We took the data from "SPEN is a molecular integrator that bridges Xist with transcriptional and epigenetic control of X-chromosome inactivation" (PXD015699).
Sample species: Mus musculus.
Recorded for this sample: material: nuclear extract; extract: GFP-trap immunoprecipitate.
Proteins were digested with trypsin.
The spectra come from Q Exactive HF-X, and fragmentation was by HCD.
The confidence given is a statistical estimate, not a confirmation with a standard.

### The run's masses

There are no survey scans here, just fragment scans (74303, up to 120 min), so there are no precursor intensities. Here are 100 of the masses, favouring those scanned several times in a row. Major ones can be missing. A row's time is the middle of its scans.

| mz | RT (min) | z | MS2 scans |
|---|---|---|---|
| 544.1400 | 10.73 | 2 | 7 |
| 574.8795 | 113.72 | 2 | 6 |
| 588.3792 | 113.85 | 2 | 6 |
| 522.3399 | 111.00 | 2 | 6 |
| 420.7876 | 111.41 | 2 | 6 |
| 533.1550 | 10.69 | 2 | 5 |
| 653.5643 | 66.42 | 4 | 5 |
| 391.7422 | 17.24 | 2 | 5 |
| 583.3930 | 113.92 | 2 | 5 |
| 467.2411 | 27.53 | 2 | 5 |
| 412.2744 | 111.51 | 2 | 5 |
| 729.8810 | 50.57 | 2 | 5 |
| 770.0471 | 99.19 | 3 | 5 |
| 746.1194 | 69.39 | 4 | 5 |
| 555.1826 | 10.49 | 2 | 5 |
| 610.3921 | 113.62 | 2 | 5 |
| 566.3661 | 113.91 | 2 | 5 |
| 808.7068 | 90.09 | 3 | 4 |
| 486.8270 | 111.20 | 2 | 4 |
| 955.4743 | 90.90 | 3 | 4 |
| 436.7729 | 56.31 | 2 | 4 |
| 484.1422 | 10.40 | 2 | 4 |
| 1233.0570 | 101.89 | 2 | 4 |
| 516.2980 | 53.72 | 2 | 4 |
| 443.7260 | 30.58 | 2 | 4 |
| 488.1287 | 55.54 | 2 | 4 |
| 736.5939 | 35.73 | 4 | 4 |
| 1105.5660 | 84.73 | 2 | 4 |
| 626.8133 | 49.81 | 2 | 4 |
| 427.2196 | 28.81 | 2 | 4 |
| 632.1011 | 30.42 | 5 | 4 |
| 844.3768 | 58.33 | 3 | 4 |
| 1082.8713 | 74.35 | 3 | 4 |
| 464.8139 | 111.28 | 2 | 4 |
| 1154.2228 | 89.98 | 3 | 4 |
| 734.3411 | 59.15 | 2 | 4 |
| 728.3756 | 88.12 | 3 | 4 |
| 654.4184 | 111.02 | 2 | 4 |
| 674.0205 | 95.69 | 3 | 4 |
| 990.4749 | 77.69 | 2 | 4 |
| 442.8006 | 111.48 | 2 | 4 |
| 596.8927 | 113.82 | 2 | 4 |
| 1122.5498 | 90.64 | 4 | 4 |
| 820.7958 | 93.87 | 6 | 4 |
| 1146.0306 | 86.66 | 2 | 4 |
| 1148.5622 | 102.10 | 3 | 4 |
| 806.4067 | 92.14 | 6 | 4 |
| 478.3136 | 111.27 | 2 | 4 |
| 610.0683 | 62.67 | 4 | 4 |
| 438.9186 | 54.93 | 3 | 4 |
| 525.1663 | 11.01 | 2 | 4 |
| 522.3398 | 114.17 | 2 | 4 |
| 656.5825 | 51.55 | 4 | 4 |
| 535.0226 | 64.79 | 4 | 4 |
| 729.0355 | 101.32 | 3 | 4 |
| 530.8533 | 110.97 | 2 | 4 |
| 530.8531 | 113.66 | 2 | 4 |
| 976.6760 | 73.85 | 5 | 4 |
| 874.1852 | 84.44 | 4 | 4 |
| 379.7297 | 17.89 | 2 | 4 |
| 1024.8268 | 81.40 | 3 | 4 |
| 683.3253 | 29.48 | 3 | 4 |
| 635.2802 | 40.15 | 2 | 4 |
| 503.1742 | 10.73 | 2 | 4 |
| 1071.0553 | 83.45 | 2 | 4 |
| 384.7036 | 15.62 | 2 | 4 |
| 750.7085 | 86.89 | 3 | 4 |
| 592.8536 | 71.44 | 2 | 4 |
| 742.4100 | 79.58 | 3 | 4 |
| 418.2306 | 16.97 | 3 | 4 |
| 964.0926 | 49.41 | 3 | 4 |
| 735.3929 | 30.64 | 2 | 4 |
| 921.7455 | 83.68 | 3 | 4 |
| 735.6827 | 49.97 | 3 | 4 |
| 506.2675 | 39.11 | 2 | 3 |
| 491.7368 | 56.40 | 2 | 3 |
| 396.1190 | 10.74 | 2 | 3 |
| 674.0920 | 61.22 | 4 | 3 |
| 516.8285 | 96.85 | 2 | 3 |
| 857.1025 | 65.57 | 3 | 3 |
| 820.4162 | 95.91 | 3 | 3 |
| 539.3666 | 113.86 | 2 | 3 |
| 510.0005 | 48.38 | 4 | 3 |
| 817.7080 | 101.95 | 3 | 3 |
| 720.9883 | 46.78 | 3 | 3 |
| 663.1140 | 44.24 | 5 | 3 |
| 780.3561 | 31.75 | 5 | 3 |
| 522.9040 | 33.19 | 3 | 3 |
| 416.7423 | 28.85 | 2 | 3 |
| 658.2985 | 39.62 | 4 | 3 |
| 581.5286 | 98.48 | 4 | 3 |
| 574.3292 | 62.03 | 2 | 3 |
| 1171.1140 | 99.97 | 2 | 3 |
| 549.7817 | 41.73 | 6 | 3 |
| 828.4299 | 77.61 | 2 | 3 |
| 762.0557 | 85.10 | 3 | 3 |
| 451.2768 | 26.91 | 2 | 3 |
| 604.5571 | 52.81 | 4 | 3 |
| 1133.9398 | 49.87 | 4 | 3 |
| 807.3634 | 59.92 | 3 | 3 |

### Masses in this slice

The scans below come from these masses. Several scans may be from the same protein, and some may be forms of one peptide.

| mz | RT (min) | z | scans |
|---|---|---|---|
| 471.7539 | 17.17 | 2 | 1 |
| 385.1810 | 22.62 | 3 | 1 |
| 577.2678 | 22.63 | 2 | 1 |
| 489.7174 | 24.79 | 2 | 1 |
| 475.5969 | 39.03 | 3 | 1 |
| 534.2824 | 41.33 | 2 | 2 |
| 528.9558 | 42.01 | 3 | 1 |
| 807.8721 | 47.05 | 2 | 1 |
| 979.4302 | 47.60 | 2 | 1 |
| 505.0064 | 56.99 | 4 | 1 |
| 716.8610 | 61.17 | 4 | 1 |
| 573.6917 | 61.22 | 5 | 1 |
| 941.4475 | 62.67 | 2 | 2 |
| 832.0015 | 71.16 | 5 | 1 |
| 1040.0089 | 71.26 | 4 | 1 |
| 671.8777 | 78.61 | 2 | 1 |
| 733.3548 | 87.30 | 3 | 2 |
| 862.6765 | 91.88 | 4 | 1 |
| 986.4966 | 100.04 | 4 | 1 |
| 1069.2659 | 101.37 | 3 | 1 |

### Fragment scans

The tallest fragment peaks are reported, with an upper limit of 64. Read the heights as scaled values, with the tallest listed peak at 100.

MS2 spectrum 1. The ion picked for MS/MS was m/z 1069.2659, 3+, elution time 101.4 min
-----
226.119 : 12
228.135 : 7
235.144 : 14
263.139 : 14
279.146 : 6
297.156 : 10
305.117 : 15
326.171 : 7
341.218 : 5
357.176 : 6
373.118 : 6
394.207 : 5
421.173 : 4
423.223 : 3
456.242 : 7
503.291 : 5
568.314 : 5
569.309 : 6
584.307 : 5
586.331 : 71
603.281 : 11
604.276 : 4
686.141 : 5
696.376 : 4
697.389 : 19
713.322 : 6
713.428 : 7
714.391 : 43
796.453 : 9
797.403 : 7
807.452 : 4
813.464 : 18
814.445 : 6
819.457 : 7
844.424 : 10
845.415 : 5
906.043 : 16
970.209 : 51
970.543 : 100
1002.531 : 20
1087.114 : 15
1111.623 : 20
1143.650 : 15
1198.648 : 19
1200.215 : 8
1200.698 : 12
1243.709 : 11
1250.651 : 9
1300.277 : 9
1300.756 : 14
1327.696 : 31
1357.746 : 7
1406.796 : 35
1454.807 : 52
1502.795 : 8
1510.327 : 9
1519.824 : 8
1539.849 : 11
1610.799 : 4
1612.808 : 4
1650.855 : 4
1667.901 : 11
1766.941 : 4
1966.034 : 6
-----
Ions assigned:
mz,ion
796.453,y7
1087.114,y21^2+
1143.650,y22^2+ +L
1200.215,y23^2+ +L
1243.709,y24^2+ +S
1300.277,y25^2+ +L
1357.746,y26^2+ +D
1454.807,y28^2+ +PP
970.209,y28^3+
297.156,b3 +APQ
394.207,b4 +P
1510.327,y29-NH3^2+
279.146,b3-H2O
970.543,y28^3+ isotope
Best match: APQPPDLSLLAYEPLGPALLLAPAPAPAERR via the M+1 peak (0.90)
Protein: Zinc finger protein 219 (Znf219, Q6IQX8)

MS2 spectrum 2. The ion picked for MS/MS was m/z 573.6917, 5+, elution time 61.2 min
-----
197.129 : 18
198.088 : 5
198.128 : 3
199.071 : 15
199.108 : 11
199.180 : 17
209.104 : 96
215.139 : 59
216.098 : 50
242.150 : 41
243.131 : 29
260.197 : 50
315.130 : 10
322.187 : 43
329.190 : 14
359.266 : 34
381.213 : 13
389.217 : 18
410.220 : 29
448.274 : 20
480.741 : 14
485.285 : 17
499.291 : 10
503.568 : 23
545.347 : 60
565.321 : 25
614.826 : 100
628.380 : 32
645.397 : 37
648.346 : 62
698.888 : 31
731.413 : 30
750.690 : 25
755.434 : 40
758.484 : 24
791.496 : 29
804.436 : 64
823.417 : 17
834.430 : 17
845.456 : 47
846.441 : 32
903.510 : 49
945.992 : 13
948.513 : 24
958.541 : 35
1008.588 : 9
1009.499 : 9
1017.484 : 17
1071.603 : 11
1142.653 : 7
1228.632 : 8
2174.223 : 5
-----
Ions assigned:
mz,ion
260.197,y2 +LK
359.266,y3 +V
545.347,y4 +W
731.413,y6 +DA
845.456,y7 +N
958.541,y8 +L
1071.603,y9 +L
1142.653,y10 +A
216.098,b2 +SQ
198.088,b2-H2O
199.071,b2-NH3
322.187,HAL internal
Best match: SQSDGDEKKPGPVMEHALLNDAWVLK (0.90)
Protein: LLGL scribble cell polarity complex component 2 (Llgl2, Q3TJ91)

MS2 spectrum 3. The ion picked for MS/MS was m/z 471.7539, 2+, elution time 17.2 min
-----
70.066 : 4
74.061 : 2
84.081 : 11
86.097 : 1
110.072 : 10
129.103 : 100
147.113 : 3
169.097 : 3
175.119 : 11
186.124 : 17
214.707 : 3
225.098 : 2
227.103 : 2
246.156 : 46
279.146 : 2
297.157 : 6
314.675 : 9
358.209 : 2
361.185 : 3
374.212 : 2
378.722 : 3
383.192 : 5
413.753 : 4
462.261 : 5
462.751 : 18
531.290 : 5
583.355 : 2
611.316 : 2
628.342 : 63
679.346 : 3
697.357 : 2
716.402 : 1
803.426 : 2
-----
Ions assigned:
mz,ion
175.119,y1 +R
246.156,y2 +A
361.185,y3 +D
531.290,y5 +AV
628.342,y6 +P
314.675,y6^2+
378.722,y7^2+ +K
697.357,b7
611.316,y6-NH3
297.157,b3-H2O
679.346,b7-H2O
462.751,precursor-H2O^2+
169.097,PA internal
186.124,GK internal
383.192,PAVD internal
70.066,imm P
84.081,imm K-NH3
Best match: EGKPAVDAR (0.99)
Protein: Integrin-linked kinase-associated serine/threonine phosphatase 2C (Ilkap, Q8R0F6)

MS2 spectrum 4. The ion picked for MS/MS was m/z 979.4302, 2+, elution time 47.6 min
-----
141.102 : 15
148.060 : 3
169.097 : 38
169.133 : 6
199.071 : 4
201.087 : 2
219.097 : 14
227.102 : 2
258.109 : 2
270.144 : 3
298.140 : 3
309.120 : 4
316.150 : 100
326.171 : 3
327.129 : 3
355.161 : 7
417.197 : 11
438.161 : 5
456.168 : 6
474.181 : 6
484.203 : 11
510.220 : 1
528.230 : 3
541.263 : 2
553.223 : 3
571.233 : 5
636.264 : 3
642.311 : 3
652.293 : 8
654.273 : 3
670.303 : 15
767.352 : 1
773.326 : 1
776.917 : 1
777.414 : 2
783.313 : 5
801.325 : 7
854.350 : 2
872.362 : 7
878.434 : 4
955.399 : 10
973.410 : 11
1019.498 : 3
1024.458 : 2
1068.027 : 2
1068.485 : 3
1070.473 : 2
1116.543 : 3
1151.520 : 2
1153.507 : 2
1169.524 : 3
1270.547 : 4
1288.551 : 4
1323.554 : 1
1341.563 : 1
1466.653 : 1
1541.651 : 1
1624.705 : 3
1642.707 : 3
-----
Ions assigned:
mz,ion
148.060,y1 +E
219.097,y2 +A
316.150,y3 +P
417.197,y4 +T
1288.551,y12
201.087,b2 +EA
258.109,b3 +G
474.181,b5 +SE
571.233,b6 +P
670.303,b7 +V
767.352,b8 +P
1024.458,b10 +EQ
1153.507,b11 +E
1541.651,b15
1642.707,b16 +T
298.140,y3-H2O
1270.547,y12-H2O
1466.653,y14-H2O
327.129,b4-H2O
456.168,b5-H2O
553.223,b6-H2O
652.293,b7-H2O
1624.705,b16-H2O
642.311,a7
141.102,PA-CO internal
169.097,PA internal
227.102,EP internal
270.144,ATP internal
326.171,EPV internal
355.161,PEQ internal
484.203,PEQE internal
Best match: EAGSEPVPEQESTEATPAE (0.75)

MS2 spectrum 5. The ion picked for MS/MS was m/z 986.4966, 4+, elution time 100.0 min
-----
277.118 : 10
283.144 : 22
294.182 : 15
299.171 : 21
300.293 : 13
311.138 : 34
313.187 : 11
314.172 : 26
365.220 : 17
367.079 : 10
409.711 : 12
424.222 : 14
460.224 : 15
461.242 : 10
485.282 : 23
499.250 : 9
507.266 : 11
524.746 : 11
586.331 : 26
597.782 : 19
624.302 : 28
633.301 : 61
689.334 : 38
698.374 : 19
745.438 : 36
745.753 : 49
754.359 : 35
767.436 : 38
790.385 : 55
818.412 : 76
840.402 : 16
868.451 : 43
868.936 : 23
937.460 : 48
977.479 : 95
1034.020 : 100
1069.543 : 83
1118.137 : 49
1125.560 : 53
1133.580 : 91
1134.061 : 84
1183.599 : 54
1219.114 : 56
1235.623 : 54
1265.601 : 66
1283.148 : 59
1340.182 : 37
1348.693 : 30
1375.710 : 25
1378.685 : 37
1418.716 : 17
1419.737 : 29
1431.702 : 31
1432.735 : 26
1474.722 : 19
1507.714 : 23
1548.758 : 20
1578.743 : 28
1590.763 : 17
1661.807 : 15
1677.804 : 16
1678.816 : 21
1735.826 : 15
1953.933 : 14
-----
Ions assigned:
mz,ion
767.436,y6
868.451,y14^2+
1953.933,y16 +SM
977.479,y16^2+
1034.020,y17^2+ +I
1069.543,y18^2+ +A
1133.580,y19^2+ +Q
1283.148,y22^2+ +EAV
689.334,b7
790.385,b8 +T
937.460,b9 +F
597.782,b11^2+ +EQ
1265.601,b12 +A
633.301,b12^2+
1378.685,b13 +I
1507.714,b14 +E
754.359,b14^2+
1578.743,b15 +A
1677.804,b16 +V
460.224,b9-H2O^2+
524.746,b10-H2O^2+
624.302,b12-H2O^2+
277.118,FE internal
299.171,AVQ internal
313.187,QAI internal
314.172,AIE internal
1678.816,b16 isotope
Best match: SRGMGTVTFEQAIEAVQAISMFNGQFLFDRPMHVK (0.90)
Protein: Myelin expression factor 2 (Myef2, Q8C854)

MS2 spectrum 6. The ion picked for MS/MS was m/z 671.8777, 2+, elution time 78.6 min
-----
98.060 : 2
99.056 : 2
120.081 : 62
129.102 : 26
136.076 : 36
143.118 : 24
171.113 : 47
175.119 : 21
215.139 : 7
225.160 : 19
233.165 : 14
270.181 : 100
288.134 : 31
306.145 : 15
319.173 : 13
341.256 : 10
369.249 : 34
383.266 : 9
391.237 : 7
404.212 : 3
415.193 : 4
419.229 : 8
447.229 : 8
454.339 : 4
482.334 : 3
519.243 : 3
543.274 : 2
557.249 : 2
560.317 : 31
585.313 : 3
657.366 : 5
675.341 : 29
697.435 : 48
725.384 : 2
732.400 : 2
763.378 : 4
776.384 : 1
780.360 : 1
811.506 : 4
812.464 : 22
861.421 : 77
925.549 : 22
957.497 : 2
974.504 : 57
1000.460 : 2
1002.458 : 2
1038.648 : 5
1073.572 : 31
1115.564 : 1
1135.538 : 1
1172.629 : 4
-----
Ions assigned:
mz,ion
175.119,y1 +R
319.173,y3 +GS
447.229,y4 +Q
560.317,y5 +L
675.341,y6 +D
861.421,y7 +W
974.504,y8 +I
1073.572,y9 +V
171.113,b2 +GL
270.181,b3 +V
369.249,b4 +V
482.334,b5 +I
143.118,a2
341.256,a4
454.339,a5
Best match: GLVVIWDLQGSR (0.99)
Protein: LLGL scribble cell polarity complex component 2 (Llgl2, Q3TJ91)

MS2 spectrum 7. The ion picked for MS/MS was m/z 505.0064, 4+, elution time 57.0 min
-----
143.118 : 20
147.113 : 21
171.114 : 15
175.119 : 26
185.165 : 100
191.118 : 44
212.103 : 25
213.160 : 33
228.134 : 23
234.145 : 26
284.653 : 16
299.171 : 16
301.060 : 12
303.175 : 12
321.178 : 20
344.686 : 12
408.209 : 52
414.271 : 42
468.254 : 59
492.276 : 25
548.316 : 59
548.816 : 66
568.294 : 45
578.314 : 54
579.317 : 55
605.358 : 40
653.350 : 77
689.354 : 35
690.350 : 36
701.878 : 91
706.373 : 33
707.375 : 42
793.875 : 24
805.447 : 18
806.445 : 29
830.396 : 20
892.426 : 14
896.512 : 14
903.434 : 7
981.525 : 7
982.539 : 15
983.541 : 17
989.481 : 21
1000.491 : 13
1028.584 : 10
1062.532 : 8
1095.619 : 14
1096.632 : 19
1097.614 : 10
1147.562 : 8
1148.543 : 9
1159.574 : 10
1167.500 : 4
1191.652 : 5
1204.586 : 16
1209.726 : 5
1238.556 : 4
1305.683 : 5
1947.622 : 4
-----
Ions assigned:
mz,ion
175.119,y1 +R
303.175,y2 +Q
568.294,y4 +HQ
284.653,y4^2+
830.396,y6 +FD
1000.491,y8 +GL
1147.562,y9 +F
1204.586,y10 +G
793.875,y14^2+
213.160,b2 +LV
185.165,a2
Best match: LVAFGTSHGFGLFDHQQR (0.99)
Protein: LLGL scribble cell polarity complex component 2 (Llgl2, Q3TJ91)
Probably mixed in: KKPAGPSVSELIVQAVSSSK, 4+, precursor 503.79. Ions: y1 147.113, y2 234.145, y3 321.178, y4 408.209, y6 578.314, y7 706.373

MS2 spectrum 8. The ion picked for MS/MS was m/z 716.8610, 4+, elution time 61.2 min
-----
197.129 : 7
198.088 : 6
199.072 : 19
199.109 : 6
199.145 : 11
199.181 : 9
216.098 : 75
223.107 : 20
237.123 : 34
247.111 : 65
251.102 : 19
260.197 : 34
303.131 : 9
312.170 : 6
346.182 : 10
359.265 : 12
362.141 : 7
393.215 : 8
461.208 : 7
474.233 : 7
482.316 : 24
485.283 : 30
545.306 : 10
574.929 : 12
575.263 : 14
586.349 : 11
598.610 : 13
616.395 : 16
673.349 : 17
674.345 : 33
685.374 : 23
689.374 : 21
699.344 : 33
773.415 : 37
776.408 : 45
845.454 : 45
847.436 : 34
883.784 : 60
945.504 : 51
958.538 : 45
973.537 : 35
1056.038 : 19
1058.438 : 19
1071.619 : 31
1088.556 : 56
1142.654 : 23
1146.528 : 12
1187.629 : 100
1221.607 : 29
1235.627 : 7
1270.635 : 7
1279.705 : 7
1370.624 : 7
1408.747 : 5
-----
The same neutral mass as scan 2, in a different charge state and at about the same time. The peaks in common include that scan's b2, y2, y3, y7, y8, y9 and y10.
Ions assigned:
mz,ion
260.197,y2 +LK
359.265,y3 +V
845.454,y7
958.538,y8 +L
1071.619,y9 +L
1142.654,y10 +A
1279.705,y11 +H
1408.747,y12 +E
945.504,y17^2+
883.784,y24^3+
216.098,b2 +SQ
303.131,b3 +S
574.929,b16^3+
598.610,b17^3+ +A
198.088,b2-H2O
199.072,b2-NH3
575.263,b16^3+ isotope
Best match: SQSDGDEKKPGPVMEHALLNDAWVLK (0.90)
Protein: LLGL scribble cell polarity complex component 2 (Llgl2, Q3TJ91)

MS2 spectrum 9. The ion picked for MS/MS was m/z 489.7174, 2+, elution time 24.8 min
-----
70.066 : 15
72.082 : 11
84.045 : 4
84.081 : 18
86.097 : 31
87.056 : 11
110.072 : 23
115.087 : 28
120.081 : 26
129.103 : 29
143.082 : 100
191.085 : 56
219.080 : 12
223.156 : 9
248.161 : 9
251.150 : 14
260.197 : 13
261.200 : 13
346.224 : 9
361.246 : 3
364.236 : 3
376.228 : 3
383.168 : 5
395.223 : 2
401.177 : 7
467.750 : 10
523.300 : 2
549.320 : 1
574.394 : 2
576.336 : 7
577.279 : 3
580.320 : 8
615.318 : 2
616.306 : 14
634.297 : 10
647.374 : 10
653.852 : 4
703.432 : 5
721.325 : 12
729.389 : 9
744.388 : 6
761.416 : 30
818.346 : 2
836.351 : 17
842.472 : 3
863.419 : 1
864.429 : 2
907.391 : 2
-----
Ions assigned:
mz,ion
577.279,y4
634.297,y5 +G
721.325,y6 +S
836.351,y7 +D
907.391,y8 +A
143.082,b2 +AA
818.346,y7-H2O
115.087,a2
84.045,imm E-H2O
Best match: AADSGSWER (0.99)
Protein: Isoform 2 of Kazrin (Kazn, Q69ZS8-2)

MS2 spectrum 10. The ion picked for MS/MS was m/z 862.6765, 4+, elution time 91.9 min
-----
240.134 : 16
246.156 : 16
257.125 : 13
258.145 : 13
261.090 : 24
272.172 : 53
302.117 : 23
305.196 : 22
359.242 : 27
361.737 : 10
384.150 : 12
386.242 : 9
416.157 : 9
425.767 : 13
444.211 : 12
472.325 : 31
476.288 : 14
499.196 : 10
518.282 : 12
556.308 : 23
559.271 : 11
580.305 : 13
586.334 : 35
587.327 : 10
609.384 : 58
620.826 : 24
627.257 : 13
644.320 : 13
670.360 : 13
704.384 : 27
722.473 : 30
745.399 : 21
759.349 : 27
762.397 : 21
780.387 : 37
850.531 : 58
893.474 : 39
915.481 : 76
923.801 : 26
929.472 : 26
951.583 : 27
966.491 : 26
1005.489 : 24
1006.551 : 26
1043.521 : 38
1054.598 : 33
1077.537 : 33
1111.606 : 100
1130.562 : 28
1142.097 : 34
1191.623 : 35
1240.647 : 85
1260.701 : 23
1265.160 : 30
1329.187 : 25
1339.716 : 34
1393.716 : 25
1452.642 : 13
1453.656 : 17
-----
Ions assigned:
mz,ion
246.156,y2 +AR
359.242,y3 +L
472.325,y4 +I
609.384,y5 +H
305.196,y5^2+
722.473,y6 +L
361.737,y6^2+
850.531,y8 +GA
425.767,y8^2+
951.583,y9 +T
476.288,y9^2+
1054.598,y10 +C
1111.606,y11 +G
556.308,y11^2+
1240.647,y12 +E
620.826,y12^2+
1339.716,y13 +V
670.360,y13^2+
1142.097,y21^2+
1191.623,y22^2+ +V
1265.160,y23^2+ +F
1329.187,y24^2+ +Q
1043.521,y29^3+
302.117,b3-H2O
416.157,b5-H2O
257.125,QQ internal
261.090,ME internal
Best match: TSMGGTQQQFVEGVRMEEIVEGCTGALHILAR (0.99)
Protein: Catenin beta-1 (Ctnnb1, Q02248)

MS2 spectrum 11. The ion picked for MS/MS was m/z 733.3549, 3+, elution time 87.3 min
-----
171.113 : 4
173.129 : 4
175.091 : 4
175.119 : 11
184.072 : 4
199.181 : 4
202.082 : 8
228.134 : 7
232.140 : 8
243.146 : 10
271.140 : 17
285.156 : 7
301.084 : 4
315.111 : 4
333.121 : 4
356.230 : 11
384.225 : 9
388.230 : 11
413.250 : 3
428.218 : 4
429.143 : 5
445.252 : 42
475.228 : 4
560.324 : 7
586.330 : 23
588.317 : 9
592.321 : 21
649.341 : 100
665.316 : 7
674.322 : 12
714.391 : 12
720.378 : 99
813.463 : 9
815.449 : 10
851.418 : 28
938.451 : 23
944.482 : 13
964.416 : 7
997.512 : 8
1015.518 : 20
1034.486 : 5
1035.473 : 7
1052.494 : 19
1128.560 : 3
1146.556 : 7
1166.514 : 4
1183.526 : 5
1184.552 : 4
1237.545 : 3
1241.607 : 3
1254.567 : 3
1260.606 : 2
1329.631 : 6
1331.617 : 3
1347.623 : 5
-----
Ions assigned:
mz,ion
175.119,y1 +R
232.140,y2 +G
388.230,y4 +GV
445.252,y5 +G
592.321,y6 +F
649.341,y7 +G
720.378,y8 +A
851.418,y9 +M
938.451,y10 +S
1052.494,y11 +N
1183.526,y12 +M
1254.567,y13 +A
171.113,b2 +IG
228.134,b3 +G
285.156,b4 +G
384.225,b5 +V
588.317,b7 +GF
944.482,b11
1015.518,b12 +A
1146.556,b13 +M
1260.606,b14 +N
1347.623,b15 +S
1034.486,y11-H2O
1035.473,y11-NH3
1166.514,y12-NH3
1237.545,y13-NH3
997.512,b12-H2O
1128.560,b13-H2O
1329.631,b15-H2O
356.230,a5
184.072,NS-H2O internal
202.082,NS internal
271.140,GGGV internal
315.111,MNS-H2O internal
333.121,MNS internal
Best match: IGGGVGFGGLEAMNSMAGFGGVGR (0.99)
Protein: Myelin expression factor 2 (Myef2, Q8C854)

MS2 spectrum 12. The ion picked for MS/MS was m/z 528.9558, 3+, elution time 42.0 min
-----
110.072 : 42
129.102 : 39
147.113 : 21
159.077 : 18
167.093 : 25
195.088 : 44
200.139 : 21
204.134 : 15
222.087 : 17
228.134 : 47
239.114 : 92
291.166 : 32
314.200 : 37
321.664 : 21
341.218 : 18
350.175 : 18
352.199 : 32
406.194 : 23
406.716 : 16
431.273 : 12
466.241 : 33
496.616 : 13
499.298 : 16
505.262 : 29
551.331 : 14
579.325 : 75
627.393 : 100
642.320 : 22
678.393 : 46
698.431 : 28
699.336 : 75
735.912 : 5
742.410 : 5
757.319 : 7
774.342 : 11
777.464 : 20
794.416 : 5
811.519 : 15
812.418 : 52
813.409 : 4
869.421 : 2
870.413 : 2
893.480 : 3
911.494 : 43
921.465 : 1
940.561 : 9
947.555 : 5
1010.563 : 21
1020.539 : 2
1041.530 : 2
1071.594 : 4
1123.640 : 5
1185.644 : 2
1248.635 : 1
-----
Ions assigned:
mz,ion
147.113,y1 +K
431.273,y3 +QR
627.393,y5 +PV
314.200,y5^2+
698.431,y6 +A
811.519,y7 +L
940.561,y8 +E
1071.594,y9 +M
1185.644,y10 +N
742.410,y13^2+ +GLQ
159.077,b2 +TG
774.342,b7
129.102,y1-H2O
757.319,b7-NH3
869.421,b8-H2O
870.413,b8-NH3
Best match: TGLQNMELAPVQRK (0.99)
Protein: LLGL scribble cell polarity complex component 2 (Llgl2, Q3TJ91)

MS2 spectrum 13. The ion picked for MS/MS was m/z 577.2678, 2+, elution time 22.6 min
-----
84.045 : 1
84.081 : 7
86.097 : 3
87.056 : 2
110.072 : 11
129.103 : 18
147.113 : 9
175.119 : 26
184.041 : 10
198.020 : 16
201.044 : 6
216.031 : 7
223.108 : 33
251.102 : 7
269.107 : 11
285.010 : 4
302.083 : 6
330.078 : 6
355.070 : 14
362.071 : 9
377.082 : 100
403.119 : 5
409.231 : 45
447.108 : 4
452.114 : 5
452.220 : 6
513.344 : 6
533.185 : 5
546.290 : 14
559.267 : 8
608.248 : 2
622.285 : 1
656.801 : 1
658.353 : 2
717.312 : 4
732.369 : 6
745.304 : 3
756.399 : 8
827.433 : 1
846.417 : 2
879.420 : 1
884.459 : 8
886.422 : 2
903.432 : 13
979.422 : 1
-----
Ions assigned:
mz,ion
175.119,y1 +R
409.231,y3 +PH
546.290,y4 +H
732.369,y5 +W
846.417,y6 +N
903.432,y7 +G
452.220,y7^2+
251.102,b2 +SY
608.248,b5 +GNW
745.304,b6 +H
979.422,b8 +PH
223.108,a2
717.312,a6
87.056,imm N
110.072,imm H
Best match: SYGNWHPHR (0.99)
Protein: LLGL scribble cell polarity complex component 2 (Llgl2, Q3TJ91)

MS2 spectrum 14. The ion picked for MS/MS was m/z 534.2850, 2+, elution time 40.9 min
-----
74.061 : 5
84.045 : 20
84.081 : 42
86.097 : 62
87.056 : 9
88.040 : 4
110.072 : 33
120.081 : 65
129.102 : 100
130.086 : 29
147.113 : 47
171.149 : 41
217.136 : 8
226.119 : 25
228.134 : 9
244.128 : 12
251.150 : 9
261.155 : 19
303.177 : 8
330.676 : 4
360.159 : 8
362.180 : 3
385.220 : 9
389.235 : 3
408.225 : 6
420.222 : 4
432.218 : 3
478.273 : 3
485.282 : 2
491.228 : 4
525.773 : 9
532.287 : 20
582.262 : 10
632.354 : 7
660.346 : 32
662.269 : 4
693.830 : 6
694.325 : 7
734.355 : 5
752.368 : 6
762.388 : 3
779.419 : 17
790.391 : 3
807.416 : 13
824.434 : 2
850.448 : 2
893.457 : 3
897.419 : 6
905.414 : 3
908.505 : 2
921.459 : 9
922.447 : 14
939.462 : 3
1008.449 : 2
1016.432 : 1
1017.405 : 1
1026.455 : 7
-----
Ions assigned:
mz,ion
147.113,y1 +K
261.155,y2 +N
408.225,y3 +F
385.220,b3 +RDL
532.287,b4 +F
660.346,b5 +Q
330.676,b5^2+
807.416,b6 +F
921.459,b7 +N
129.102,y1-H2O
130.086,y1-NH3
244.128,y2-NH3
893.457,y7-H2O
790.391,b6-NH3
632.354,a5
779.419,a6
525.773,precursor-NH3^2+
84.045,imm Q-NH3
84.081,imm K-NH3
86.097,imm L/I
87.056,imm N
88.040,imm D
120.081,imm F
Best match: RDLFQFNK (0.99)
Protein: LLGL scribble cell polarity complex component 2 (Llgl2, Q3TJ91)

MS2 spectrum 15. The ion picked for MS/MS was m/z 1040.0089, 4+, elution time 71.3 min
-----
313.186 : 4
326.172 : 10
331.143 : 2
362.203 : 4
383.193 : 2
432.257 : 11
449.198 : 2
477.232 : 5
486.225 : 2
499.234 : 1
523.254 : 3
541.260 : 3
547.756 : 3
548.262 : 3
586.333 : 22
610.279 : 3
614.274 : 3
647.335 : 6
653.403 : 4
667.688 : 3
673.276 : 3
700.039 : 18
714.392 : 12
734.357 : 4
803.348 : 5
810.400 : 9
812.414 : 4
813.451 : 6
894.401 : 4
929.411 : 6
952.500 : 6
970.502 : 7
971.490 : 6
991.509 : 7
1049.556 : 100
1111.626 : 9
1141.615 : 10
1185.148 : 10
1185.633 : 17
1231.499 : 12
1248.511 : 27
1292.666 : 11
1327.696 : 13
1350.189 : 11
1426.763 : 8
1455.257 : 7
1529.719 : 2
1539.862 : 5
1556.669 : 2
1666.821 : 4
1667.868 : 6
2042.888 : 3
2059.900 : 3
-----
Ions assigned:
mz,ion
432.257,y4
486.225,y9^2+
952.500,y17^2+
667.688,y18^3+ +P
1049.556,y19^2+ +P
700.039,y19^3+
1141.615,y21^2+ +LA
1292.666,y25^2+
1350.189,y26^2+ +D
1455.257,y28^2+ +PI
970.502,y28^3+
614.274,b5
1248.511,b10
673.276,b11^2+ +P
2059.900,b19
477.232,y9-H2O^2+
647.335,y12-NH3^2+
1231.499,b10-NH3
2042.888,b19-NH3
326.172,PID internal
383.193,PIDG internal
541.260,PIDGGT internal
Best match: QNSHFSTMEWPIDGGTSLAPPPPQRDLLLTGHEDGTVR (0.90)
Protein: LLGL scribble cell polarity complex component 2 (Llgl2, Q3TJ91)

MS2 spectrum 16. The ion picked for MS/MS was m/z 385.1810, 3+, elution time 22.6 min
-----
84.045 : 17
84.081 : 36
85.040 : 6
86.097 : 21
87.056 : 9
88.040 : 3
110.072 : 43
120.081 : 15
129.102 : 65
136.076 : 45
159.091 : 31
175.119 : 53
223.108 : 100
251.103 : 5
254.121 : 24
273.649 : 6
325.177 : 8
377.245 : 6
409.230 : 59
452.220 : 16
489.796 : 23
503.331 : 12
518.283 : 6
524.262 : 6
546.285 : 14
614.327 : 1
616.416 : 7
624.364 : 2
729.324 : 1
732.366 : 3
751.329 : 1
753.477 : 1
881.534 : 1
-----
Same neutral mass as scan 13, at another charge and at about the same time. Shared peaks include scan 13's b2, y1, y3, y4, y5 and y7^2+.
Ions assigned:
mz,ion
175.119,y1 +R
409.230,y3 +PH
546.285,y4 +H
273.649,y4^2+
732.366,y5 +W
452.220,y7^2+ +GN
251.103,b2 +SY
223.108,a2
87.056,imm N
110.072,imm H
136.076,imm Y
159.091,imm W
Best match: SYGNWHPHR (0.99)
Protein: LLGL scribble cell polarity complex component 2 (Llgl2, Q3TJ91)

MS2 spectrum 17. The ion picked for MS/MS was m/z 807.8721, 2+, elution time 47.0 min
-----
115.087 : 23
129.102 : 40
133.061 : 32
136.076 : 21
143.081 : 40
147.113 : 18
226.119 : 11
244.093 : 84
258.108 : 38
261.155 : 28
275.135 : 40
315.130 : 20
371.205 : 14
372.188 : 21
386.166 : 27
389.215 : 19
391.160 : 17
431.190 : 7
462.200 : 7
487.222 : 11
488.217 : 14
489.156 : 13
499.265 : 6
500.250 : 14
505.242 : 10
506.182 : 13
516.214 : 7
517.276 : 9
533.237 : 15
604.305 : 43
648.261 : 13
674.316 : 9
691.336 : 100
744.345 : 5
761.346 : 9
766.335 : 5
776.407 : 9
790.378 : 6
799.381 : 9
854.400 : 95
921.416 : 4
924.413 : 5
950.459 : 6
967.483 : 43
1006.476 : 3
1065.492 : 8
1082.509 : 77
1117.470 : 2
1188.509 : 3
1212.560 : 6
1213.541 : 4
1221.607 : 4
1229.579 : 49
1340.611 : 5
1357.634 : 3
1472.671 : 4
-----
Ions assigned:
mz,ion
147.113,y1 +K
261.155,y2 +N
389.215,y3 +Q
517.276,y4 +Q
604.305,y5 +S
691.336,y6 +S
854.400,y7 +Y
967.483,y8 +L
1082.509,y9 +D
1229.579,y10 +F
1357.634,y11 +Q
1472.671,y12 +D
143.081,b2 +AA
258.108,b3 +D
386.166,b4 +Q
533.237,b5 +F
648.261,b6 +D
761.346,b7 +L
924.413,b8 +Y
129.102,y1-H2O
371.205,y3-H2O
372.188,y3-NH3
499.265,y4-H2O
500.250,y4-NH3
674.316,y6-NH3
950.459,y8-NH3
1065.492,y9-NH3
1212.560,y10-NH3
1340.611,y11-NH3
516.214,b5-NH3
115.087,a2
505.242,a5
244.093,DQ internal
315.130,ADQ internal
391.160,DQF internal
431.190,SSQQ internal
462.200,ADQF internal
136.076,imm Y
Best match: AADQFDLYSSQQNK (0.99)
Protein: UPF0461 protein C5orf24 homolog (Q80X32)

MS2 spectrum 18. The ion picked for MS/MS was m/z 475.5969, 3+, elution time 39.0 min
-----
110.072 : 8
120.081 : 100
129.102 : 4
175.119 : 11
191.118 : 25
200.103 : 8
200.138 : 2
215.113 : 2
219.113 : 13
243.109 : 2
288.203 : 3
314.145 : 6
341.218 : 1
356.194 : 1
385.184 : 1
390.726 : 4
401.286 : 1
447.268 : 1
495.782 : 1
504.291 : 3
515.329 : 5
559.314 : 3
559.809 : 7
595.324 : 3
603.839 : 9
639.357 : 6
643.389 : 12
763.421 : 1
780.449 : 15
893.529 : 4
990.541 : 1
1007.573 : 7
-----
Ions assigned:
mz,ion
175.119,y1 +R
288.203,y2 +I
401.286,y3 +L
515.329,y4 +N
643.389,y5 +Q
780.449,y6 +H
390.726,y6^2+
893.529,y7 +L
447.268,y7^2+
1007.573,y8 +N
504.291,y8^2+
603.839,y10^2+ +AQ
639.357,y11^2+ +A
219.113,b2 +FA
763.421,y6-NH3
990.541,y8-NH3
495.782,y8-NH3^2+
559.809,y9-NH3^2+
595.324,y10-NH3^2+
191.118,a2
200.103,AQ internal
215.113,QN-CO internal
243.109,QN internal
314.145,AQN internal
341.218,NLI internal
356.194,QNL internal
385.184,AAQN internal
110.072,imm H
120.081,imm F
Best match: FAAQNLHQNLIR (0.99)
Protein: Integrin-linked kinase-associated serine/threonine phosphatase 2C (Ilkap, Q8R0F6)

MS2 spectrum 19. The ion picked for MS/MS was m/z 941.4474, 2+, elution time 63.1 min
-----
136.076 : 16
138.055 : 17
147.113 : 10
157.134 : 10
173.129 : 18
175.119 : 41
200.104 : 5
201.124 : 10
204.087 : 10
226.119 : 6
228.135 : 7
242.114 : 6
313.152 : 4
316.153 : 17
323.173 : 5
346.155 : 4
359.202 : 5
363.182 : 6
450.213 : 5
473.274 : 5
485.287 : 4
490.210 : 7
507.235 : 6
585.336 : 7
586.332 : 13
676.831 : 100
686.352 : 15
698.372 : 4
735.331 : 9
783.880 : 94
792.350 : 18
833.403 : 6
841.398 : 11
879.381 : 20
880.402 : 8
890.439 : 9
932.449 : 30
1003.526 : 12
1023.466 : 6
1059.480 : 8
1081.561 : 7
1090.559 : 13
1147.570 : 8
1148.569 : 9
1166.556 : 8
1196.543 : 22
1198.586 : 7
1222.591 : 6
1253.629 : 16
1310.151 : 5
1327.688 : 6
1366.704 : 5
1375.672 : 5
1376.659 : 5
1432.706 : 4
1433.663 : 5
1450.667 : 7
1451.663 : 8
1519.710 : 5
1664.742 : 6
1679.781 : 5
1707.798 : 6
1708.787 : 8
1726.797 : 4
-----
Ions assigned:
mz,ion
175.119,y1 +R
363.182,y3 +GM
450.213,y4 +S
507.235,y5 +G
735.331,y7 +PM
792.350,y8 +G
879.381,y9 +S
1196.543,y12 +GFL
676.831,y13^2+ +R
783.880,y15^2+ +VD
841.398,y16^2+ +D
201.124,b2 +SI
316.153,b3 +D
686.352,b6 +VDR
890.439,b8 +GF
1003.526,b9 +L
1090.559,b10 +S
1147.570,b11 +G
1375.672,b13 +PM
1432.706,b14 +G
1519.710,b15 +S
1707.798,b17 +GM
346.155,y3-NH3
490.210,y5-NH3
1450.667,y14-NH3
1664.742,y16-NH3
173.129,a2
932.449,precursor-H2O^2+
242.114,SGP internal
1148.569,b11 isotope
1451.663,y14-NH3 isotope
Best match: SIDVDRGFLSGPMGSGMR (0.99)
Protein: Myelin expression factor 2 (Myef2, Q8C854)

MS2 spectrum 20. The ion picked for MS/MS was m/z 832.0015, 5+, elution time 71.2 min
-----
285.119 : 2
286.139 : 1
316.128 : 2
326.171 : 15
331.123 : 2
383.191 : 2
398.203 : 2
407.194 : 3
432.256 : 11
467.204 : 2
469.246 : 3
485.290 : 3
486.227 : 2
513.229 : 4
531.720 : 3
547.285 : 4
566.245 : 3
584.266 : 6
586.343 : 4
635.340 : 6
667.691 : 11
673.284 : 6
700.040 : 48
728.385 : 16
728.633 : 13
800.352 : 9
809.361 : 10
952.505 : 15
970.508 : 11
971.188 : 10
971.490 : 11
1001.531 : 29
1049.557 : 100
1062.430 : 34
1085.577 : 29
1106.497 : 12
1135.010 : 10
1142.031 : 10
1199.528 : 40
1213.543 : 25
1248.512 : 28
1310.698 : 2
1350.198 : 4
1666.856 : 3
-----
Relative to scan 15, the neutral mass is about 1.04 Da lighter. Shared peaks include scan 15's y4, y9^2+, y17^2+, y18^3+, y19^2+, y19^3+, y26^2+ and y28^3+.
Ions assigned:
mz,ion
432.256,y4
547.285,y5 +D
407.194,y7^2+ +HE
486.227,y9^2+ +TG
1310.698,y12 +LLL
952.505,y17^2+
635.340,y17^3+
667.691,y18^3+ +P
1049.557,y19^2+ +P
700.040,y19^3+
1350.198,y26^2+
970.508,y28^3+ +PI
285.119,a3
286.139,IDG internal
326.171,PID internal
331.123,DGGT internal
383.191,PIDG internal
Best match: [-17.0265]-QNSHFSTM[+15.9949]EWPIDGGTSLAPPPPQRDLLLTGHEDGTVR (0.90)
Protein: LLGL scribble cell polarity complex component 2 (Llgl2, Q3TJ91)

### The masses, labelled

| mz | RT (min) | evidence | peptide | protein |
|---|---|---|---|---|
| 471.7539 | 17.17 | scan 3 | EGKPAVDAR | Ilkap |
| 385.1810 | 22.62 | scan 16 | SYGNWHPHR | Llgl2 |
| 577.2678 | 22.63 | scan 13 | SYGNWHPHR | Llgl2 |
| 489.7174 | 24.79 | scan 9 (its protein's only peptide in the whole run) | AADSGSWER | Kazn (rests on one peptide) |
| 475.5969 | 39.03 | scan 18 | FAAQNLHQNLIR | Ilkap |
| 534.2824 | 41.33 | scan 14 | RDLFQFNK | Llgl2 |
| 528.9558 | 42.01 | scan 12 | TGLQNMELAPVQRK | Llgl2 |
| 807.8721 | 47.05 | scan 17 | AADQFDLYSSQQNK | UPF0461 protein C5orf24 homolog (Q80X32) |
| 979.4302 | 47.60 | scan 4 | EAGSEPVPEQESTEATPAE (uncertain) | - |
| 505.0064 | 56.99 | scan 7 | LVAFGTSHGFGLFDHQQR | Llgl2 |
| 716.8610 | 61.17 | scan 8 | SQSDGDEKKPGPVMEHALLNDAWVLK | Llgl2 |
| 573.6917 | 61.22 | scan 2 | SQSDGDEKKPGPVMEHALLNDAWVLK | Llgl2 |
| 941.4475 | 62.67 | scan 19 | SIDVDRGFLSGPMGSGMR | Myef2 |
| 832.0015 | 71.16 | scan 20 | [-17.0265]-QNSHFSTM[+15.9949]EWPIDGGTSLAPPPPQRDLLLTGHEDGTVR | Llgl2 |
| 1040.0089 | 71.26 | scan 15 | QNSHFSTMEWPIDGGTSLAPPPPQRDLLLTGHEDGTVR | Llgl2 |
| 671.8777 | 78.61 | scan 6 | GLVVIWDLQGSR | Llgl2 |
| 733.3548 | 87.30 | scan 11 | IGGGVGFGGLEAMNSMAGFGGVGR | Myef2 |
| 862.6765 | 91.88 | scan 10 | TSMGGTQQQFVEGVRMEEIVEGCTGALHILAR | Ctnnb1 |
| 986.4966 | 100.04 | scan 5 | SRGMGTVTFEQAIEAVQAISMFNGQFLFDRPMHVK | Myef2 |
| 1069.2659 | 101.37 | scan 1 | APQPPDLSLLAYEPLGPALLLAPAPAPAERR via the M+1 peak | Znf219 |

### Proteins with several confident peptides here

- Scans 2, 6, 7, 8, 12, 13, 14, 15, 16 and 20: 7 peptides of LLGL scribble cell polarity complex component 2 (Llgl2, Q3TJ91). These scans cover residues 18-25, 211-222, 411-448, 602-619, 688-701, 969-994 and 1006-1014 of its 1027 residues.
- Scans 3 and 18: 2 peptides of Integrin-linked kinase-associated serine/threonine phosphatase 2C (Ilkap, Q8R0F6). These scans cover residues 162-173 and 354-362 of its 392 residues.
- Scans 5, 11 and 19: 3 peptides of Myelin expression factor 2 (Myef2, Q8C854). These scans cover residues 263-297, 368-391 and 489-506 of its 591 residues.